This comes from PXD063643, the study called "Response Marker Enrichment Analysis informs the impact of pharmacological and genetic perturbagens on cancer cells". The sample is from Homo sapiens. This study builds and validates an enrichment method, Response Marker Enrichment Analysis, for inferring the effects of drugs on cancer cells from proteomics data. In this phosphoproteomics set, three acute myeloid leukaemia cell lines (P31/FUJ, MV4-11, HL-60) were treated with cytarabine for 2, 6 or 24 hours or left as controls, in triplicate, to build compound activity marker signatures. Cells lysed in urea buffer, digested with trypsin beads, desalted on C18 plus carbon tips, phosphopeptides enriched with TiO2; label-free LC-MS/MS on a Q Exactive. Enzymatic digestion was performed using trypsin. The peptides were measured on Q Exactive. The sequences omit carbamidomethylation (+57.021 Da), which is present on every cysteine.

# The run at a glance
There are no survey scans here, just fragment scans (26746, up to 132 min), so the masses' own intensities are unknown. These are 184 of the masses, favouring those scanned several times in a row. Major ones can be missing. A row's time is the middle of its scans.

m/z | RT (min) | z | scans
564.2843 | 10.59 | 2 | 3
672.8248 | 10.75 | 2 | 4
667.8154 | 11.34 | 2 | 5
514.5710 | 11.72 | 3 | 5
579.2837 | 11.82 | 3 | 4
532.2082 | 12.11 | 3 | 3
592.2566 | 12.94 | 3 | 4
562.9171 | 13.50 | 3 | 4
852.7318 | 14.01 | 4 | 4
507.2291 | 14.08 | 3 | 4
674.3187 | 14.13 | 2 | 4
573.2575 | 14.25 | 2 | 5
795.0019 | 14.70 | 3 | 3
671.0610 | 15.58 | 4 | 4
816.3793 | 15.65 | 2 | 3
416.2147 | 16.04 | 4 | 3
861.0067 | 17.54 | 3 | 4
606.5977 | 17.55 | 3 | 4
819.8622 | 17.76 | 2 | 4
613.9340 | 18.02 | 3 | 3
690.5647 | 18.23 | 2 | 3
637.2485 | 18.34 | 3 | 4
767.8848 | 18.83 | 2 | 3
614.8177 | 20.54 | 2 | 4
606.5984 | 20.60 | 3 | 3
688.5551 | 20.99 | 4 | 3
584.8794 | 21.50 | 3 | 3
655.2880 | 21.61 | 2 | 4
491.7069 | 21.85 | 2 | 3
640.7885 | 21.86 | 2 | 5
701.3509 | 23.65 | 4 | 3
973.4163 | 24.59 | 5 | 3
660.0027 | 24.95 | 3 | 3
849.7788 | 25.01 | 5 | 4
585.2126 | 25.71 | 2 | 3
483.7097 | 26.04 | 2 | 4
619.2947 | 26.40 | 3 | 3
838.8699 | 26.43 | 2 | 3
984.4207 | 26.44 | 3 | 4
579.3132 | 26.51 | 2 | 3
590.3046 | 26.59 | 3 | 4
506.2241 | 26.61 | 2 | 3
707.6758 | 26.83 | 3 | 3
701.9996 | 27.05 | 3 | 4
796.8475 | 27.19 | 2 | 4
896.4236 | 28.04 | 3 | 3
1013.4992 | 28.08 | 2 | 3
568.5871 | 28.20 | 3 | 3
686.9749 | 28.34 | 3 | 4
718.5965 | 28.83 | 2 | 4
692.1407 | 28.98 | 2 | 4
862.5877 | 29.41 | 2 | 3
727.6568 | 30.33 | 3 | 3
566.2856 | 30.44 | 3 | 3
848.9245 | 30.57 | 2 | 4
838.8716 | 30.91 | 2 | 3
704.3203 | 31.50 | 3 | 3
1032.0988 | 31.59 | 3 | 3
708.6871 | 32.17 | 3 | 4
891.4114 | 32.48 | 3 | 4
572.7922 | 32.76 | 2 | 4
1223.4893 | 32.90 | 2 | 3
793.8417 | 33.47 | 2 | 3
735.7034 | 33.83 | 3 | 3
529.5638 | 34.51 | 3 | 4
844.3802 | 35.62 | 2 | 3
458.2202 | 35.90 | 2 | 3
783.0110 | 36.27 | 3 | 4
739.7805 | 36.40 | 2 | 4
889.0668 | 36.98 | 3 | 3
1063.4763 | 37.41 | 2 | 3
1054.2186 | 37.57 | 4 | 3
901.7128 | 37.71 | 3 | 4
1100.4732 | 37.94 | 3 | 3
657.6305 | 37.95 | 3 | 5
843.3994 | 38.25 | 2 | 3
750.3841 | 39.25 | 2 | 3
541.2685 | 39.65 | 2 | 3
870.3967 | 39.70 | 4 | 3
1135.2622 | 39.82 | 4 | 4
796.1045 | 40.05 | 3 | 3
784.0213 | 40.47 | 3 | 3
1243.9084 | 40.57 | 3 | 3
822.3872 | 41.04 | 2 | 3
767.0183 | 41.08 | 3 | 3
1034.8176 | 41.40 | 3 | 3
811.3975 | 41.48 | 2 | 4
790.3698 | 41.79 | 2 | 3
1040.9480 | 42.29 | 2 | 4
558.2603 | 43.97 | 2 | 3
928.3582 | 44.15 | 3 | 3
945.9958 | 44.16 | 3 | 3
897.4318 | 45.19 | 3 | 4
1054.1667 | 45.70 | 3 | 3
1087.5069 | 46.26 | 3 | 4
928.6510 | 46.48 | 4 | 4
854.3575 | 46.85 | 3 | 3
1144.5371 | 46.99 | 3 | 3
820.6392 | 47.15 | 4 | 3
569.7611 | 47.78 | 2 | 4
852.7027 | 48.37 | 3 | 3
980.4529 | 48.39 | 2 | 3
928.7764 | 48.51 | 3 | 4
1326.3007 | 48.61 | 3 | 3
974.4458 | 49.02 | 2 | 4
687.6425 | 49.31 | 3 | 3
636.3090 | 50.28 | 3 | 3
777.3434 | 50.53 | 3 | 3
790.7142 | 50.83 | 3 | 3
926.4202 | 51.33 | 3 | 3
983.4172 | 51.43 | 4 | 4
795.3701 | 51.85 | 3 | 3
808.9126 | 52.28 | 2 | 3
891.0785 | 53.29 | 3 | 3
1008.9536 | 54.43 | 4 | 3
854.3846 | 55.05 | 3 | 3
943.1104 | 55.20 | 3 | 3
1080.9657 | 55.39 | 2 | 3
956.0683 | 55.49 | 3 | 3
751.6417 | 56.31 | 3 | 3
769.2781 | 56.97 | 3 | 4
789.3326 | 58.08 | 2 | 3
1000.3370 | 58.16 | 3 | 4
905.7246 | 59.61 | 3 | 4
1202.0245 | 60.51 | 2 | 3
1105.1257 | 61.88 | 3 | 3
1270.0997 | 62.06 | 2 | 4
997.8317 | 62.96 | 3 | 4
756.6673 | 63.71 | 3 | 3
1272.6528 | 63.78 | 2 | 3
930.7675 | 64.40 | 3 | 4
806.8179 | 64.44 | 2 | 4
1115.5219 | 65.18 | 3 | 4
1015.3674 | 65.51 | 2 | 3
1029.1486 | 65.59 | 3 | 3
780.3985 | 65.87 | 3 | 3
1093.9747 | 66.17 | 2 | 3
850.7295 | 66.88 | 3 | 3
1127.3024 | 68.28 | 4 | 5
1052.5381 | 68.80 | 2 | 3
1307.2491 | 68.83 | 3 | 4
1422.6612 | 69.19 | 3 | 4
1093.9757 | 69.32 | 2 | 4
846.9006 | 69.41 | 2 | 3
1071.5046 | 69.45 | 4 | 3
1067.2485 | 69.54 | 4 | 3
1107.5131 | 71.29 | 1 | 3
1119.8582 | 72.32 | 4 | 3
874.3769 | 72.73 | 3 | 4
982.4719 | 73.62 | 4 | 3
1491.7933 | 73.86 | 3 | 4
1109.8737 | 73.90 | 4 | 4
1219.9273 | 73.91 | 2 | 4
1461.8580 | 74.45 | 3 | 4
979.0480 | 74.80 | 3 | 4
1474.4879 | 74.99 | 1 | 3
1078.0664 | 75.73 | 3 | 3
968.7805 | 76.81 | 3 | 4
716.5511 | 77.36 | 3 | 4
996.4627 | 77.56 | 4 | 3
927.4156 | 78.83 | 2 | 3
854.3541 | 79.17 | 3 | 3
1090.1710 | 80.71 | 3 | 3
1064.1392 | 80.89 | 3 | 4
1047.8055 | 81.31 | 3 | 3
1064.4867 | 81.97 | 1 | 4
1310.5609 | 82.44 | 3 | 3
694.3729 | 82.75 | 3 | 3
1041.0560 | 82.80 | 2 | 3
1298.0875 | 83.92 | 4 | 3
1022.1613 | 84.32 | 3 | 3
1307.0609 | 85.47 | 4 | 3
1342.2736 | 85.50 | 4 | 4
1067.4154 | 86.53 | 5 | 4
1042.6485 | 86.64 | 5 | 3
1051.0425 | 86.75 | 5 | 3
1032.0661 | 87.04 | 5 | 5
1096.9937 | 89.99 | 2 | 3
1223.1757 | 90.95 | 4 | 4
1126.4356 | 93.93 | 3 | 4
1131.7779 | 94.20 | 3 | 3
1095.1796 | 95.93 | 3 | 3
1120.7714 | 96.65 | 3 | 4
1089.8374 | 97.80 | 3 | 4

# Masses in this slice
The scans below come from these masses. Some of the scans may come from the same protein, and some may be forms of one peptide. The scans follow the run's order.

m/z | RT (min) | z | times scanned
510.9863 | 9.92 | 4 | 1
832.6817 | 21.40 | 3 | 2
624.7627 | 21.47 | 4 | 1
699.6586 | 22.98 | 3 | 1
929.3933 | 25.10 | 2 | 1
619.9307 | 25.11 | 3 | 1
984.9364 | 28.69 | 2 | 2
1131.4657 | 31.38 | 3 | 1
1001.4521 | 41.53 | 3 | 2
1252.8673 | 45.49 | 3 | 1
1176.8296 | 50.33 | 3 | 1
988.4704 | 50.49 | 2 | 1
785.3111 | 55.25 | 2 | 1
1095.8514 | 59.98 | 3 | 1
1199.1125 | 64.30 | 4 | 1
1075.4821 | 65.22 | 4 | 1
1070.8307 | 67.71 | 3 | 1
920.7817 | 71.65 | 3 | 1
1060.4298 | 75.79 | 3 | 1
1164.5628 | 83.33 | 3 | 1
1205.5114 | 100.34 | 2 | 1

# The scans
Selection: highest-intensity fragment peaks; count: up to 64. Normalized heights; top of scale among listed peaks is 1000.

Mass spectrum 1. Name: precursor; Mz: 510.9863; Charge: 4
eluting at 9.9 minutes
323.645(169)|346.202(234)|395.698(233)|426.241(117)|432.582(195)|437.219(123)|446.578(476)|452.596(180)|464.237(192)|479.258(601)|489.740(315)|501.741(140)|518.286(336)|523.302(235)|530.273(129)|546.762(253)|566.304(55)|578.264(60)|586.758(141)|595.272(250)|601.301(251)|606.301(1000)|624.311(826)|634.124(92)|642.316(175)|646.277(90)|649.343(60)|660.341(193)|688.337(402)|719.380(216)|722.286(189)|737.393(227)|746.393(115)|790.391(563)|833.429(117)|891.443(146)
Candidate: VRPS(+79.97)SDLNNSTGQSPHHK
Posterior probability: 60%
Close rivals: VRPSS(+79.97)DLNNSTGQSPHHK (25%)
These differ only in where the modification sits.
Peak labels, taking the likeliest candidate:
ion	m/z
y7^2+	395.698
y8-H2O^2+	437.219
y9^2+	489.740
y4	518.286
y10^2+	546.762
y11-NH3^2+	595.272
b6-H3PO4	624.311
b12-NH3^2+	646.277
b6	722.286
b7-H3PO4	737.393
y7	790.391
y8	891.443

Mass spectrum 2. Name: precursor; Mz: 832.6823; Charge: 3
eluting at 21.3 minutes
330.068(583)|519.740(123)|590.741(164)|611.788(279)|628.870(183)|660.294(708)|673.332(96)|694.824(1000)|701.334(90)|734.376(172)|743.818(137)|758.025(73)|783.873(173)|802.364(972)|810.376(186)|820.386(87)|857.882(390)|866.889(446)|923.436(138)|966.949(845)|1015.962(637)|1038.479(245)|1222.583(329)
Candidate: AQS(+79.97)VSLEGSAPS(+79.97)PSPMHSHHHR
Posterior probability: 85%
Peak labels:
ion	m/z
y8^2+	519.740
y10^2+	611.788
y5	673.332
y12-H3PO4^2+	694.824
y12^2+	743.818
y15-H3PO4^2+	802.364
y6	810.376
y16-H3PO4^2+	866.889
y17-H3PO4^2+	923.436
y18-H3PO4^2+	966.949
y8	1038.479
y10	1222.583

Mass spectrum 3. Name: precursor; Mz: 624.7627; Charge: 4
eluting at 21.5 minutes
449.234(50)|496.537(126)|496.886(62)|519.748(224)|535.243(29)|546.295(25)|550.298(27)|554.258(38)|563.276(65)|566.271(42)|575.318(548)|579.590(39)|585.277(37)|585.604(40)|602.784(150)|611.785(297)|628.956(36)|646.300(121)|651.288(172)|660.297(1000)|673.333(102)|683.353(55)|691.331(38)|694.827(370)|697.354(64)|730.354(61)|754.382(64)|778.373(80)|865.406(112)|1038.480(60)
Candidate: AQS(+79.97)VSLEGSAPSPS(+79.97)PMHSHHHR
Posterior probability: 25%
Close rivals: AQSVS(+79.97)LEGSAPSPS(+79.97)PMHSHHHR (20%); AQS(+79.97)VSLEGSAPS(+79.97)PSPMHSHHHR (20%); AQSVS(+79.97)LEGSAPS(+79.97)PSPMHSHHHR (15%)
These differ only in where the modification sits.
Peak labels, taking the likeliest candidate:
ion	m/z
y3	449.234
y8^2+	519.748
y9-H3PO4^2+	554.258
y10-H3PO4^2+	602.784
y11-H3PO4^2+	646.300
y5	673.333
y12-H3PO4^2+	694.827
b7-H3PO4	697.354
y13-H3PO4^2+	730.354
b8-H3PO4	754.382
y8	1038.480

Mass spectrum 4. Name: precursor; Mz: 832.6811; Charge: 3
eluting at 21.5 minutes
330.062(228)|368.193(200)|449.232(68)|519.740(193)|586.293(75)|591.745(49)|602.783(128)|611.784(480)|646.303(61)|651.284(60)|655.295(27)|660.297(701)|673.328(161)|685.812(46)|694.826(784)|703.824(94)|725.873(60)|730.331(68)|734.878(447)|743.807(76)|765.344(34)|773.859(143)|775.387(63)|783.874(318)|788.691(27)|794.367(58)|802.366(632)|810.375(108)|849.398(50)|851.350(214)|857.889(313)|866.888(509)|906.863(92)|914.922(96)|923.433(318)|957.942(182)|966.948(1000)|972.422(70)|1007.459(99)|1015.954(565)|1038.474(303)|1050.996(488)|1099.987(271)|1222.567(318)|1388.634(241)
The same precursor as scan 2 and at about the same time. The peaks in common include scan 2's y5, y6, y8, y8^2+, y10, y10^2+ and y12^2+.
Candidate: AQS(+79.97)VSLEGSAPS(+79.97)PSPMHSHHHR
Posterior probability: 90%
Close rivals: AQSVS(+79.97)LEGSAPS(+79.97)PSPMHSHHHR (5%)
These differ only in where the modification sits.
Peak labels, taking the likeliest candidate:
ion	m/z
b4-H3PO4	368.193
y3	449.232
y8^2+	519.740
y4	586.293
y10-H2O^2+	602.783
y10^2+	611.784
y11-H3PO4^2+	646.303
y5	673.328
y12-H3PO4^2+	694.826
y13-H3PO4^2+	730.331
y12^2+	743.807
y14-H3PO4^2+	773.859
y15-H3PO4^2+	802.366
y6	810.375
y15^2+	851.350
y16-H3PO4^2+	866.888
y16-H2O^2+	906.863
y7-H2O	923.433
y18-H3PO4^2+	966.948
y17^2+	972.422
y18^2+	1015.954
y8	1038.474
y20-H3PO4^2+	1099.987
y10	1222.567
y12-H3PO4	1388.634

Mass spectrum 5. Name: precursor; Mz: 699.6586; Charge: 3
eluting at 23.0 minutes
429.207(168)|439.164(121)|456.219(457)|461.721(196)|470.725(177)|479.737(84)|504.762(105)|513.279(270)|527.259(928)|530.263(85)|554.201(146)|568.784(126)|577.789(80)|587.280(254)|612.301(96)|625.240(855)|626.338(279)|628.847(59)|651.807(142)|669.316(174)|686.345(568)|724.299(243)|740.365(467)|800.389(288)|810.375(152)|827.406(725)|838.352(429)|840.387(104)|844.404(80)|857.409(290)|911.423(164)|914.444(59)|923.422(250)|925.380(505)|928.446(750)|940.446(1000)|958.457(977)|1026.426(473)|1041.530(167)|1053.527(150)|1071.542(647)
Candidate: KGTENGVNGTLTSNVADS(+79.97)PR
Posterior probability: 99%
Peak labels:
ion	m/z
b9^2+	429.207
y3	439.164
y4-H3PO4	456.219
b10-H2O^2+	470.725
b10^2+	479.737
y5-H3PO4	527.259
b5	530.263
y4	554.201
b12-H2O^2+	577.789
b6	587.280
y5	625.240
y6-H3PO4	626.338
b7-NH3	669.316
b7	686.345
y6	724.299
y7-H3PO4	740.365
b8	800.389
y8-H3PO4	827.406
y7	838.352
b9-NH3	840.387
b9	857.409
y8	925.380
y9-H3PO4	928.446
b10-H2O	940.446
b10	958.457
y9	1026.426
y10-H3PO4	1041.530
b11-H2O	1053.527
b11	1071.542

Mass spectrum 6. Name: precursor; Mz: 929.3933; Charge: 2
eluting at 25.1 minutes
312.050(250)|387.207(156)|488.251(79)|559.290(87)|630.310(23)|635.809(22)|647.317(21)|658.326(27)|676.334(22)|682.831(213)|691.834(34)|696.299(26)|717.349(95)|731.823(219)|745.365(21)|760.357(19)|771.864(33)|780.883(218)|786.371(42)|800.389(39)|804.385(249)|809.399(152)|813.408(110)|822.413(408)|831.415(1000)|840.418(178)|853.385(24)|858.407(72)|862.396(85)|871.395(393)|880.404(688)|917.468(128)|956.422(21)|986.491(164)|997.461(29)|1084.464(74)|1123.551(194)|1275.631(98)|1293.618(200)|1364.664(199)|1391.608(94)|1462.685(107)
Candidate: TPVAS(+79.97)THS(+79.97)ISSAATPDR
Posterior probability: 70%
Close rivals: TPVAST(+79.97)HS(+79.97)ISSAATPDR (20%); T(+79.97)PVASTHS(+79.97)ISSAATPDR (10%)
These differ only in where the modification sits.
Peak labels, taking the likeliest candidate:
ion	m/z
y4	488.251
y5	559.290
y6	630.310
b7-H3PO4	676.334
y13-H3PO4^2+	696.299
y7	717.349
y14-H3PO4^2+	731.823
y8-H2O	786.371
y8	804.385
parent-H3PO4^2+	880.404
y9	917.468
b9-H3PO4	956.422
y10-H3PO4	986.491
y10	1084.464
y11-H3PO4	1123.551
y13-H3PO4	1391.608

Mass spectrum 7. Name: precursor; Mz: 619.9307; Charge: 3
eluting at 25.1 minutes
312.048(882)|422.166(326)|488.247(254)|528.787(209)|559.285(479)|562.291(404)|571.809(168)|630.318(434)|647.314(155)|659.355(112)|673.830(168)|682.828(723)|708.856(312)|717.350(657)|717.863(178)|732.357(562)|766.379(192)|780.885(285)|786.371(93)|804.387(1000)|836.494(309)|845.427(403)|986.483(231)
Candidate: T(+79.97)PVASTHS(+79.97)ISSAATPDR
Posterior probability: 35%
Close rivals: T(+79.97)PVAS(+79.97)THSISSAATPDR (20%); TPVAS(+79.97)THS(+79.97)ISSAATPDR (15%); T(+79.97)PVAST(+79.97)HSISSAATPDR (10%)
These differ only in where the modification sits.
Peak labels, taking the likeliest candidate:
ion	m/z
y4	488.247
y5	559.285
y6	630.318
y7	717.350
y8-H2O	786.371
y8	804.387

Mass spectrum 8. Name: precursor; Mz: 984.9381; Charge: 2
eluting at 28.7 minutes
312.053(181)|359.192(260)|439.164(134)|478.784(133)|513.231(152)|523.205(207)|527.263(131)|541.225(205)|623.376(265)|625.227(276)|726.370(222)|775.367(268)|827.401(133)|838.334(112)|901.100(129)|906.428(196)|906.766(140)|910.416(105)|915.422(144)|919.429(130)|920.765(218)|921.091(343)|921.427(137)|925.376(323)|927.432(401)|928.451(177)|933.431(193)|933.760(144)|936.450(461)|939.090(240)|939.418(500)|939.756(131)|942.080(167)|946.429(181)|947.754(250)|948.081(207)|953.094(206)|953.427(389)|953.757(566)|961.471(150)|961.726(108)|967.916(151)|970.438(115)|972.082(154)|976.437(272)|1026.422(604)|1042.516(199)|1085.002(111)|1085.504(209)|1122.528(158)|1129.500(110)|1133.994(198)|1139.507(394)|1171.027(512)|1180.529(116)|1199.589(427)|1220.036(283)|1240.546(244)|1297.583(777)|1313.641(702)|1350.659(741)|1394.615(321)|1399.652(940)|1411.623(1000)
Relative to scan 5, the neutral mass is about 128.09 Da lighter. Recurring here: scan 5's y3, y5, y7, y8 and y9.
Candidate: GTENGVNGTLTSNVADS(+79.97)PR
Posterior probability: 99%
Peak labels:
ion	m/z
y3	439.164
y5-H3PO4	527.263
b6-NH3	541.225
y5	625.227
y15-H2O^2+	775.367
y8-H3PO4	827.401
y7	838.334
y8	925.376
y9-H3PO4	928.451
parent-NH3^2+	976.437
y9	1026.422
y10	1139.507
y12-H3PO4	1199.589
y11	1240.546
y12	1297.583
y13-H3PO4	1313.641
y13-NH3	1394.615
y13	1411.623

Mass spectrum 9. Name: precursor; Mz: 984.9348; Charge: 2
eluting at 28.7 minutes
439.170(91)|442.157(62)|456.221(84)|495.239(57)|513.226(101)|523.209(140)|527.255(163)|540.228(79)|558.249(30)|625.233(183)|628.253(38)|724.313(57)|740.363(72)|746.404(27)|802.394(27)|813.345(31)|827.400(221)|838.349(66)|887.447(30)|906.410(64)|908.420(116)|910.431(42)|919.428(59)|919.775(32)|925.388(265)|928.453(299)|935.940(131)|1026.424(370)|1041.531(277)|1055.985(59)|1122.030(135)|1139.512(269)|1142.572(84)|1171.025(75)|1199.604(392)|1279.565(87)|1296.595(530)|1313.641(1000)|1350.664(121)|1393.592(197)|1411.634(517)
Same precursor as scan 8 and at about the same time. Shared peaks include that scan's y3, y5, y7, y8, y9, y10 and y13.
Candidate: GTENGVNGTLTSNVADS(+79.97)PR
Posterior probability: 99%
Peak labels:
ion	m/z
y3	439.170
b5-NH3	442.157
y4-H3PO4	456.221
y5-H3PO4	527.255
b6	558.249
y5	625.233
y6	724.313
y7-H3PO4	740.363
b9-NH3	813.345
y8-H3PO4	827.400
y7	838.349
y8	925.388
y9-H3PO4	928.453
parent-H3PO4^2+	935.940
y9	1026.424
y10-H3PO4	1041.531
y10	1139.512
y11-H3PO4	1142.572
y12-H3PO4	1199.604
y12-H2O	1279.565
y13-H3PO4	1313.641
y13-H2O	1393.592
y13	1411.634

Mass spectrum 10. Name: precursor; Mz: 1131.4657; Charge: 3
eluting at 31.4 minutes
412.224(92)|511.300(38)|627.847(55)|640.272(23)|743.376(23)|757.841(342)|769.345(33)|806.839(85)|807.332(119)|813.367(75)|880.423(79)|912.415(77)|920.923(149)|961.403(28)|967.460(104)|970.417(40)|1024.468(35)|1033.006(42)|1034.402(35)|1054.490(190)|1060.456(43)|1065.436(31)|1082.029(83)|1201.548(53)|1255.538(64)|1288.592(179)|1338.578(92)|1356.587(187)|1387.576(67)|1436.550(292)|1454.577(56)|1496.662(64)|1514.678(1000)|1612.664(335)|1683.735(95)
Candidate: TNSDS(+79.97)ALHQSTMTPTQPESFSSGS(+79.97)QDVHQK
Posterior probability: 20%
Close rivals: TNS(+79.97)DSALHQSTMTPTQPESFSSGS(+79.97)QDVHQK (15%); T(+79.97)NSDSALHQSTMTPTQPESFSSGS(+79.97)QDVHQK (15%); TNSDS(+79.97)ALHQSTMTPTQPESFSS(+79.97)GSQDVHQK (10%)
These differ only in where the modification sits.
Peak labels, taking the likeliest candidate:
ion	m/z
y3	412.224
y4	511.300
y14-H3PO4^2+	757.841
y14^2+	806.839
y8-H3PO4	880.423
y17-H3PO4^2+	920.923
y17-NH3^2+	961.403
y9-H3PO4	967.460
b9	1034.402
y10-H3PO4	1054.490
y9	1065.436
y11-H3PO4	1201.548
b12-H3PO4	1255.538
y12-H3PO4	1288.592
b13-H3PO4	1356.587
b13-H2O	1436.550
b13	1454.577
y27-H3PO4^2+	1496.662
y14-H3PO4	1514.678
y14	1612.664

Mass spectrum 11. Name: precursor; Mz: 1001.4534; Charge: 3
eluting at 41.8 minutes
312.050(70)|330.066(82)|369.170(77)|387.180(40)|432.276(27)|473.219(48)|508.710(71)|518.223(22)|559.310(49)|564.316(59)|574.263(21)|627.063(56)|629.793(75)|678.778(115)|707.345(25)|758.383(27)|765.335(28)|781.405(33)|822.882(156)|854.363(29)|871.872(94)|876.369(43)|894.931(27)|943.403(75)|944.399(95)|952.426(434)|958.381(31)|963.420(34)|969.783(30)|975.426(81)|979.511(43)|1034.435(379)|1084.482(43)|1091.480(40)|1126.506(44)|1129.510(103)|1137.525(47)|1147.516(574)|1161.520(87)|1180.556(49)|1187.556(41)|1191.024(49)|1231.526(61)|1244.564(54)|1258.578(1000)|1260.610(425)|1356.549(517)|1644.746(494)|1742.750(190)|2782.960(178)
Candidate: NKDSGSDTASAIIPSTTPSVDS(+79.97)DDESVVK
Posterior probability: 70%
Close rivals: NKDSGSDTASAIIPSTTPSVDSDDES(+79.97)VVK (15%)
These differ only in where the modification sits.
Peak labels, taking the likeliest candidate:
ion	m/z
y7-H2O^2+	387.180
y4	432.276
b11-H2O^2+	508.710
b12^2+	574.263
y12-H3PO4^2+	629.793
y12^2+	678.778
y16-H3PO4^2+	822.882
y16^2+	871.872
b9	876.369
y8	958.381
b10	963.420
y9-H3PO4	975.426
b11	1034.435
b12-H2O	1129.510
b12	1147.516
y11-H3PO4	1161.520
y12-H3PO4	1258.578
b13	1260.610
y12	1356.549
y16-H3PO4	1644.746
y16	1742.750

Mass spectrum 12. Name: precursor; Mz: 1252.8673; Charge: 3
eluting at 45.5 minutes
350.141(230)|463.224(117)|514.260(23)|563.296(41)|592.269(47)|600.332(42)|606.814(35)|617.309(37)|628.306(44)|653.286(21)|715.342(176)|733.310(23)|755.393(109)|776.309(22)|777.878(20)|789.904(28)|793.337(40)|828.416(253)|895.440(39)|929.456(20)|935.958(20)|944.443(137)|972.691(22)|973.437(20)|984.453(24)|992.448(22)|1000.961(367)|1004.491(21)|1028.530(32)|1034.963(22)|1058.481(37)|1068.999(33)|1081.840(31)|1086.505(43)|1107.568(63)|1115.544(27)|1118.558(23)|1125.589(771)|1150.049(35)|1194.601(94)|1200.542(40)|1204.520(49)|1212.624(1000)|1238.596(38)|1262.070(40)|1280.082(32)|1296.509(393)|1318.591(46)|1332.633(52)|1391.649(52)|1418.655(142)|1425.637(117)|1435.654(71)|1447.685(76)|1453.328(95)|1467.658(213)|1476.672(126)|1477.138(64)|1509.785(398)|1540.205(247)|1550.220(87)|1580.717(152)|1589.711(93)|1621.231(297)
Candidate: DSFIENSSS(+79.97)NCTSGSSKPNS(+79.97)PSISPSILSNTEHK via the M+1 peak
Posterior probability: 30%
Close rivals: DSFIENSS(+79.97)SNCTSGSSKPNS(+79.97)PSISPSILSNTEHK via the M+1 peak (20%); DSFIENSSSNCT(+79.97)SGSSKPNS(+79.97)PSISPSILSNTEHK via the M+1 peak (10%); DSFIENSSSNCTSGSS(+79.97)KPNS(+79.97)PSISPSILSNTEHK via the M+1 peak (10%)
These differ only in where the modification sits.
Peak labels, taking the likeliest candidate:
ion	m/z
b3	350.141
b4	463.224
y4	514.260
y10^2+	563.296
b5	592.269
y11^2+	606.814
y5	628.306
y6	715.342
y14^2+	755.393
b7-NH3	776.309
y15-H3PO4^2+	789.904
b7	793.337
y7	828.416
y17-H3PO4^2+	895.440
y17^2+	944.443
y9	1028.530
y20-H2O^2+	1086.505
y10-H2O	1107.568
y21-NH3^2+	1115.544
y22-H3PO4^2+	1118.558
y10	1125.589
y11-H2O	1194.601
y11	1212.624
y28-H3PO4^2+	1476.672
y14	1509.785

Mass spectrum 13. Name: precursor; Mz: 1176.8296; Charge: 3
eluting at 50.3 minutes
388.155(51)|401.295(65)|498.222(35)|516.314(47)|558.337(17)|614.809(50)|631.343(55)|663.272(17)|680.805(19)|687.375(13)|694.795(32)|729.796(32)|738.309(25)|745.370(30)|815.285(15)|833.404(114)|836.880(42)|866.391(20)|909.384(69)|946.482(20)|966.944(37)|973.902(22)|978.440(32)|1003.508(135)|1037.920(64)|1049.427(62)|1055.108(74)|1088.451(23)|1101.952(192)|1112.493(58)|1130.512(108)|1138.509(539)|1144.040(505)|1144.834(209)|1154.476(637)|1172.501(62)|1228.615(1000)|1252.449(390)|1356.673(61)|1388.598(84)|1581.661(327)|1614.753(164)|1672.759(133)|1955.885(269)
Candidate: (+42.01)-MDVAES(+79.97)PERDPHSPEDEEQPQGLSDDDILR
Posterior probability: 90%
Peak labels:
ion	m/z
b3	388.155
y4	516.314
y11^2+	614.809
y5	631.343
int. PHSPED	663.272
b12-H3PO4^2+	694.795
b13-H3PO4^2+	738.309
y7	833.404
y8	946.482
y17^2+	978.440
y9	1003.508
b18-H3PO4^2+	1037.920
b19-H3PO4^2+	1101.952
y20-NH3^2+	1130.512
b10-H3PO4	1154.476
y11	1228.615
b10	1252.449
y12	1356.673
b12-H3PO4	1388.598
y14	1614.753
y17	1955.885

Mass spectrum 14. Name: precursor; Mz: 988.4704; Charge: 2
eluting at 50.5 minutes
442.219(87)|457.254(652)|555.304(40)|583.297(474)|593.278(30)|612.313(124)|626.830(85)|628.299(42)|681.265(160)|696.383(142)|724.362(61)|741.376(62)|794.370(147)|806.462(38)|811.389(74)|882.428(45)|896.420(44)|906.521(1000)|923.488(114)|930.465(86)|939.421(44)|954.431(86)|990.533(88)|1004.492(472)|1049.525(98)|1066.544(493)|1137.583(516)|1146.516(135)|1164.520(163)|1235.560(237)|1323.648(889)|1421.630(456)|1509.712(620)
Candidate: LALAGEGEACPLLGS(+79.97)PGAGR
Posterior probability: 90%
Peak labels:
ion	m/z
y5	457.254
b6	555.304
y7-H3PO4	583.297
y7	681.265
y8-H3PO4	696.383
b8	741.376
y8	794.370
y18^2+	896.420
y10-H3PO4	906.521
b10-H2O	954.431
y10	1004.492
y11-H3PO4	1066.544
y12-H3PO4	1137.583
y11-H2O	1146.516
y11	1164.520
y12	1235.560
y14-H3PO4	1323.648
y14	1421.630
y16-H3PO4	1509.712

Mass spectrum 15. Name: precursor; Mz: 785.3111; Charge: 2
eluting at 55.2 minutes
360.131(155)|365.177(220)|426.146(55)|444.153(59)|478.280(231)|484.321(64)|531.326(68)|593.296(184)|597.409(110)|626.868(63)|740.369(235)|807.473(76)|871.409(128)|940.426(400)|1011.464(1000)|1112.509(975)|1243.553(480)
Candidate: NNMTAS(+79.97)MFDLSMK
Posterior probability: 99%
Peak labels:
ion	m/z
b3	360.131
b4-NH3	444.153
y5	593.296
y6	740.369
y7	871.409
y8-H3PO4	940.426
y9-H3PO4	1011.464
y10-H3PO4	1112.509
y11-H3PO4	1243.553

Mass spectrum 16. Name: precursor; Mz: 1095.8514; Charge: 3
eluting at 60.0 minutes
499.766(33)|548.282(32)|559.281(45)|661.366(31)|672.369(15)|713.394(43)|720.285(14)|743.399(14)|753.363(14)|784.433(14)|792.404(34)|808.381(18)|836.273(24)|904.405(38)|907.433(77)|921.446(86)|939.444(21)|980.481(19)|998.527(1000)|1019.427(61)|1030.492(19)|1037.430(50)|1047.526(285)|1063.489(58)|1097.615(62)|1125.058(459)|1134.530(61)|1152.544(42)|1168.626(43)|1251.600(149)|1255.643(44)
Candidate: QSS(+79.97)PSTNAALPGPPAQLMDSSAVPGTALGTEPR
Posterior probability: 55%
Close rivals: QS(+79.97)SPSTNAALPGPPAQLMDSSAVPGTALGTEPR (15%); QSSPS(+79.97)TNAALPGPPAQLMDSSAVPGTALGTEPR (10%); QSSPST(+79.97)NAALPGPPAQLMDSSAVPGTALGTEPR (5%)
These differ only in where the modification sits.
Peak labels, taking the likeliest candidate:
ion	m/z
y10^2+	499.766
int. PGPPAQ	548.282
y5	559.281
y6	672.369
y7	743.399
b8-NH3	836.273
b10-H3PO4	939.444
y10	998.527
b10-H2O	1019.427
b10	1037.430
y11	1097.615
y23^2+	1125.058
y12	1168.626
y13	1255.643

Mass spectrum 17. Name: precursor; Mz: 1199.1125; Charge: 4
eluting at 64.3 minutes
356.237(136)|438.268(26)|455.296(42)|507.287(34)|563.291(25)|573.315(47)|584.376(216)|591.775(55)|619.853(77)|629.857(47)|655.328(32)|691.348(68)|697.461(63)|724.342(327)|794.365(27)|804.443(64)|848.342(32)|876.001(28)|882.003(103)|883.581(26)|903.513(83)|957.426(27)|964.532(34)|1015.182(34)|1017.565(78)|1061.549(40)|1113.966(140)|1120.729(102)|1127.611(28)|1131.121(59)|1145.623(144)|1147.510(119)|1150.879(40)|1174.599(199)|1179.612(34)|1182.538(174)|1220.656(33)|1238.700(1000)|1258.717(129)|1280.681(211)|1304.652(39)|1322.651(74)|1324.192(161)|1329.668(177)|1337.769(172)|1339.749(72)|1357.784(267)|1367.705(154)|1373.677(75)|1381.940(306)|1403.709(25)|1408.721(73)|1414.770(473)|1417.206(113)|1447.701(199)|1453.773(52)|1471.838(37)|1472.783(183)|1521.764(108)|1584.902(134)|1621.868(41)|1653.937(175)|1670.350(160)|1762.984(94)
Candidate: S(+79.97)PVLQYLYYLAQIPIAM(+15.99)SPLSNNSLFLEYSKNPLREFLHK
Posterior probability: 15%
Close rivals: SPVLQYLYYLAQIPIAM(+15.99)S(+79.97)PLSNNSLFLEYSKNPLREFLHK (15%); SPVLQY(+79.97)LYYLAQIPIAM(+15.99)SPLSNNSLFLEYSKNPLREFLHK (5%)
These differ only in where the modification sits.
Peak labels, taking the likeliest candidate:
ion	m/z
b5-H3PO4	507.287
y16^2+	1017.565
parent-H3PO4^4+	1174.599
b11-H2O	1373.677

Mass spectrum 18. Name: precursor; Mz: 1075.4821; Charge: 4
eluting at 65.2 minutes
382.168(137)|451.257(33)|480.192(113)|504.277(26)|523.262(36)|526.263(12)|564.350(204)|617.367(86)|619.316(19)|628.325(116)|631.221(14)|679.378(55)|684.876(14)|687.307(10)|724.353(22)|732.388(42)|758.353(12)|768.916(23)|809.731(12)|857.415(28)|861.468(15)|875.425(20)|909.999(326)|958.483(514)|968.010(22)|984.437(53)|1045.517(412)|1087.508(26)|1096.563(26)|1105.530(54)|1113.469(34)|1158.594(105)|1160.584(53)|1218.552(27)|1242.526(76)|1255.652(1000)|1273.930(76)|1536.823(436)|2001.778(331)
Candidate: SS(+79.97)PQPPEGLTEMEEEEEEEQDPGKPALPLSPEDLESLR
Posterior probability: 70%
Close rivals: S(+79.97)SPQPPEGLTEMEEEEEEEQDPGKPALPLSPEDLESLR (20%)
These differ only in where the modification sits.
Peak labels, taking the likeliest candidate:
ion	m/z
b4-H3PO4	382.168
y4	504.277
y9^2+	523.262
int. PGKPAL	564.350
y5	617.367
y11-H2O^2+	619.316
y11^2+	628.325
y12^2+	684.876
y6	732.388
y14^2+	768.916
y16^2+	861.468
b9-H3PO4	875.425
y17^2+	909.999
y8	958.483
y9	1045.517
b11-H3PO4	1105.530
y10	1158.594
y21^2+	1160.584
y11	1255.652
y34^3+	1273.930
y14	1536.823

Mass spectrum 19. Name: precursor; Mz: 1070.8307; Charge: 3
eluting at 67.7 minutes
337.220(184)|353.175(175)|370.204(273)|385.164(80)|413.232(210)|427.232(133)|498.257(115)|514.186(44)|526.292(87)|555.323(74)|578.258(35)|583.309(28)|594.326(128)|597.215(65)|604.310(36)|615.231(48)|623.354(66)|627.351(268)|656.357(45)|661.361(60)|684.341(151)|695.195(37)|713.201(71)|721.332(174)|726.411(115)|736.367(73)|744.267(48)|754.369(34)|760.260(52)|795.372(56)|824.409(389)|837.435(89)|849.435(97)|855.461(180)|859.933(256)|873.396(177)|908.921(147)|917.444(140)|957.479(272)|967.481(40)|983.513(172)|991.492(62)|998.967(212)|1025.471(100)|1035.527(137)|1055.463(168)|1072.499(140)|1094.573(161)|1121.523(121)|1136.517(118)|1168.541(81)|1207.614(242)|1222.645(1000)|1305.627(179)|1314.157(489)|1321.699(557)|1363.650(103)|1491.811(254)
Candidate: QLQPASELWSS(+79.97)DGAAGLVGS(+79.97)LQEVTIHEK
Posterior probability: 45%
Close rivals: QLQPASELWS(+79.97)SDGAAGLVGS(+79.97)LQEVTIHEK (35%); QLQPAS(+79.97)ELWSSDGAAGLVGS(+79.97)LQEVTIHEK (5%)
These differ only in where the modification sits.
Peak labels, taking the likeliest candidate:
ion	m/z
b3-NH3	353.175
b3	370.204
int. PASEL	498.257
y4	526.292
y10-H3PO4^2+	583.309
y5	627.351
y12-H3PO4^2+	661.361
y6	726.411
b7-H2O	736.367
b7	754.369
y7-H2O	837.435
b8-H2O	849.435
y7	855.461
y8	983.513
b9-H2O	1035.527
y11-H3PO4	1222.645
y12-H3PO4	1321.699
y14-H3PO4	1491.811

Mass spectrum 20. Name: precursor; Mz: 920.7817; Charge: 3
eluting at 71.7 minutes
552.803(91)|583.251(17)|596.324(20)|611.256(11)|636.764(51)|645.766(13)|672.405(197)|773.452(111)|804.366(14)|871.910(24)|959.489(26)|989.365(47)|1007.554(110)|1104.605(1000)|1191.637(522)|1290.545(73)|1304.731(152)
Candidate: RASSIAASRLEEAM(+15.99)SELTMPS(+79.97)SVLK
Posterior probability: 15%
Close rivals: RASSIAASRLEEAM(+15.99)SELTMPSS(+79.97)VLK (10%); RASSIAASRLEEAM(+15.99)SELT(+79.97)MPSSVLK (5%); RASSIAASRLEEAM(+15.99)S(+79.97)ELTMPSSVLK (5%)
These differ only in where the modification sits.
Peak labels, taking the likeliest candidate: none made

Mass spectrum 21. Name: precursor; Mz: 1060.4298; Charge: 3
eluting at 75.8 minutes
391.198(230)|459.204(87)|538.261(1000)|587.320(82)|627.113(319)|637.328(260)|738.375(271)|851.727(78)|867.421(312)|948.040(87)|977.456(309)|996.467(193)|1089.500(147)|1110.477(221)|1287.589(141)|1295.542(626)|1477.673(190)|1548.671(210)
Candidate: YGLLANTEDPT(+79.97)EMASLDS(+79.97)DEETVFESR
Posterior probability: 45%
Close rivals: YGLLANTEDPTEMAS(+79.97)LDS(+79.97)DEETVFESR (40%)
These differ only in where the modification sits.
Peak labels, taking the likeliest candidate:
ion	m/z
y3	391.198
y4	538.261
y5	637.328
y6	738.375
y7	867.421
b9	977.456
y8	996.467
y11-H3PO4	1295.542

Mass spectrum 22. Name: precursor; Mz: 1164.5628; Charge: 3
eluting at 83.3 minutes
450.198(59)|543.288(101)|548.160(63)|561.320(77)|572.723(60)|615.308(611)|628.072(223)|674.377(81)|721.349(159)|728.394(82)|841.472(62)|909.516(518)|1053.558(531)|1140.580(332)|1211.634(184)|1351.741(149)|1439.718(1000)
Candidate: NSVLFLPVDPEDSPLGSST(+79.97)PM(+15.99)ASPDLLPEDVR via the M+1 peak
Posterior probability: 30%
Close rivals: NSVLFLPVDPEDS(+79.97)PLGSSTPM(+15.99)ASPDLLPEDVR via the M+1 peak (10%); NSVLFLPVDPEDSPLGSS(+79.97)TPM(+15.99)ASPDLLPEDVR via the M+1 peak (5%)
These differ only in where the modification sits.
Peak labels, taking the likeliest candidate:
ion	m/z
b5-H2O	543.288
y5	615.308
b6	674.377
y6	728.394
y7	841.472
y9	1053.558
y10	1140.580
b11	1211.634

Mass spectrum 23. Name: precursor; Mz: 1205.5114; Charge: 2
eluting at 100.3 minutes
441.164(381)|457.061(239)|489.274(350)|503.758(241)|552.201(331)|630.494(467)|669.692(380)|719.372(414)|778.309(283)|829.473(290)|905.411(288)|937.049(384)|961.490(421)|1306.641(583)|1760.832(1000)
Candidate: (-17.03)-QQDS(+79.97)QPEEVMDVLEMVENVK
Posterior probability: 90%
Peak labels:
ion	m/z
y4	489.274
b5-H3PO4	552.201
y6	719.372
b7-H3PO4	778.309
y8	961.490
y11	1306.641
y15	1760.832

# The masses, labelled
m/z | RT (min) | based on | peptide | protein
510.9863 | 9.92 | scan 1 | VRPS(+79.97)SDLNNSTGQSPHHK (site uncertain) | MARK3
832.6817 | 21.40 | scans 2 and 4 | AQS(+79.97)VSLEGSAPS(+79.97)PSPMHSHHHR (site uncertain) | RASGRP2
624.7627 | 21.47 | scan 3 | AQS(+79.97)VSLEGSAPSPS(+79.97)PMHSHHHR (only a guess) | RASGRP2, if the peptide is right
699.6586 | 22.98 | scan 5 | KGTENGVNGTLTSNVADS(+79.97)PR | TRAM1
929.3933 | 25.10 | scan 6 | TPVAS(+79.97)THS(+79.97)ISSAATPDR (site uncertain) | MARK3
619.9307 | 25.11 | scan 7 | T(+79.97)PVASTHS(+79.97)ISSAATPDR (site uncertain) | MARK3
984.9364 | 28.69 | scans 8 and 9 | GTENGVNGTLTSNVADS(+79.97)PR | TRAM1
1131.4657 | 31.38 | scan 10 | TNSDS(+79.97)ALHQSTMTPTQPESFSSGS(+79.97)QDVHQK (only a guess) | CRTC1, if the peptide is right
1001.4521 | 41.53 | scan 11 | NKDSGSDTASAIIPSTTPSVDS(+79.97)DDESVVK (site uncertain) | RAB11FIP1
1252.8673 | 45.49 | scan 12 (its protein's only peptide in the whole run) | DSFIENSSS(+79.97)NCTSGSSKPNS(+79.97)PSISPSILSNTEHK via the M+1 peak (only a guess) | ATXN2, if the peptide is right (rests on one peptide)
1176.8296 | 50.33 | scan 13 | (+42.01)-MDVAES(+79.97)PERDPHSPEDEEQPQGLSDDDILR | ZC3H18
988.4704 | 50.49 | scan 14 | LALAGEGEACPLLGS(+79.97)PGAGR | IL17RA
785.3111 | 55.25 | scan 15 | NNMTAS(+79.97)MFDLSMK | RAB11FIP1 (or a close relative)
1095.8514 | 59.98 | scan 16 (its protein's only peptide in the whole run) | QSS(+79.97)PSTNAALPGPPAQLMDSSAVPGTALGTEPR (site uncertain) | RAD54L2 (rests on one peptide)
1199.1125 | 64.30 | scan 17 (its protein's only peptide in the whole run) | S(+79.97)PVLQYLYYLAQIPIAM(+15.99)SPLSNNSLFLEYSKNPLREFLHK (only a guess) | AMPD3, if the peptide is right (rests on one peptide)
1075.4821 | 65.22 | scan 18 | SS(+79.97)PQPPEGLTEMEEEEEEEQDPGKPALPLSPEDLESLR (site uncertain) | IL17RA
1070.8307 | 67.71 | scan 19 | QLQPASELWSS(+79.97)DGAAGLVGS(+79.97)LQEVTIHEK (site uncertain) | ANAPC1
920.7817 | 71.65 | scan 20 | RASSIAASRLEEAM(+15.99)SELTMPS(+79.97)SVLK (only a guess) | TTC7A, if the peptide is right
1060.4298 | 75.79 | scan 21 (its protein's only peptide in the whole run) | YGLLANTEDPT(+79.97)EMASLDS(+79.97)DEETVFESR (site uncertain) | FAM174C (rests on one peptide)
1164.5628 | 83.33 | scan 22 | NSVLFLPVDPEDSPLGSST(+79.97)PM(+15.99)ASPDLLPEDVR via the M+1 peak (only a guess) | IL17RA, if the peptide is right
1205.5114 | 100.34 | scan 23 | (-17.03)-QQDS(+79.97)QPEEVMDVLEMVENVK | PNN

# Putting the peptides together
- Scans 1, 6 and 7: 2 peptides of MAP/microtubule affinity-regulating kinase 3 (MARK3, P27448). These scans cover residues 387-404 and 536-552 of its 753 residues.
- Scans 5, 8 and 9: 2 peptides of Translocating chain-associated membrane protein 1 (TRAM1, Q15629). These scans cover residues 348-367 of its 374 residues.
- Scans 11 and 15: 2 peptides of Rab11 family-interacting protein 1 (RAB11FIP1, Q6WKZ4). These scans cover residues 151-163 and 181-209 of its 1283 residues. 1 of the peptides could also come from a close relative.
- Scans 14 and 18: 2 peptides of Interleukin-17 receptor A (IL17RA, Q96F46). These scans cover residues 694-713 and 800-837 of its 866 residues. Scan 22 may belong here too.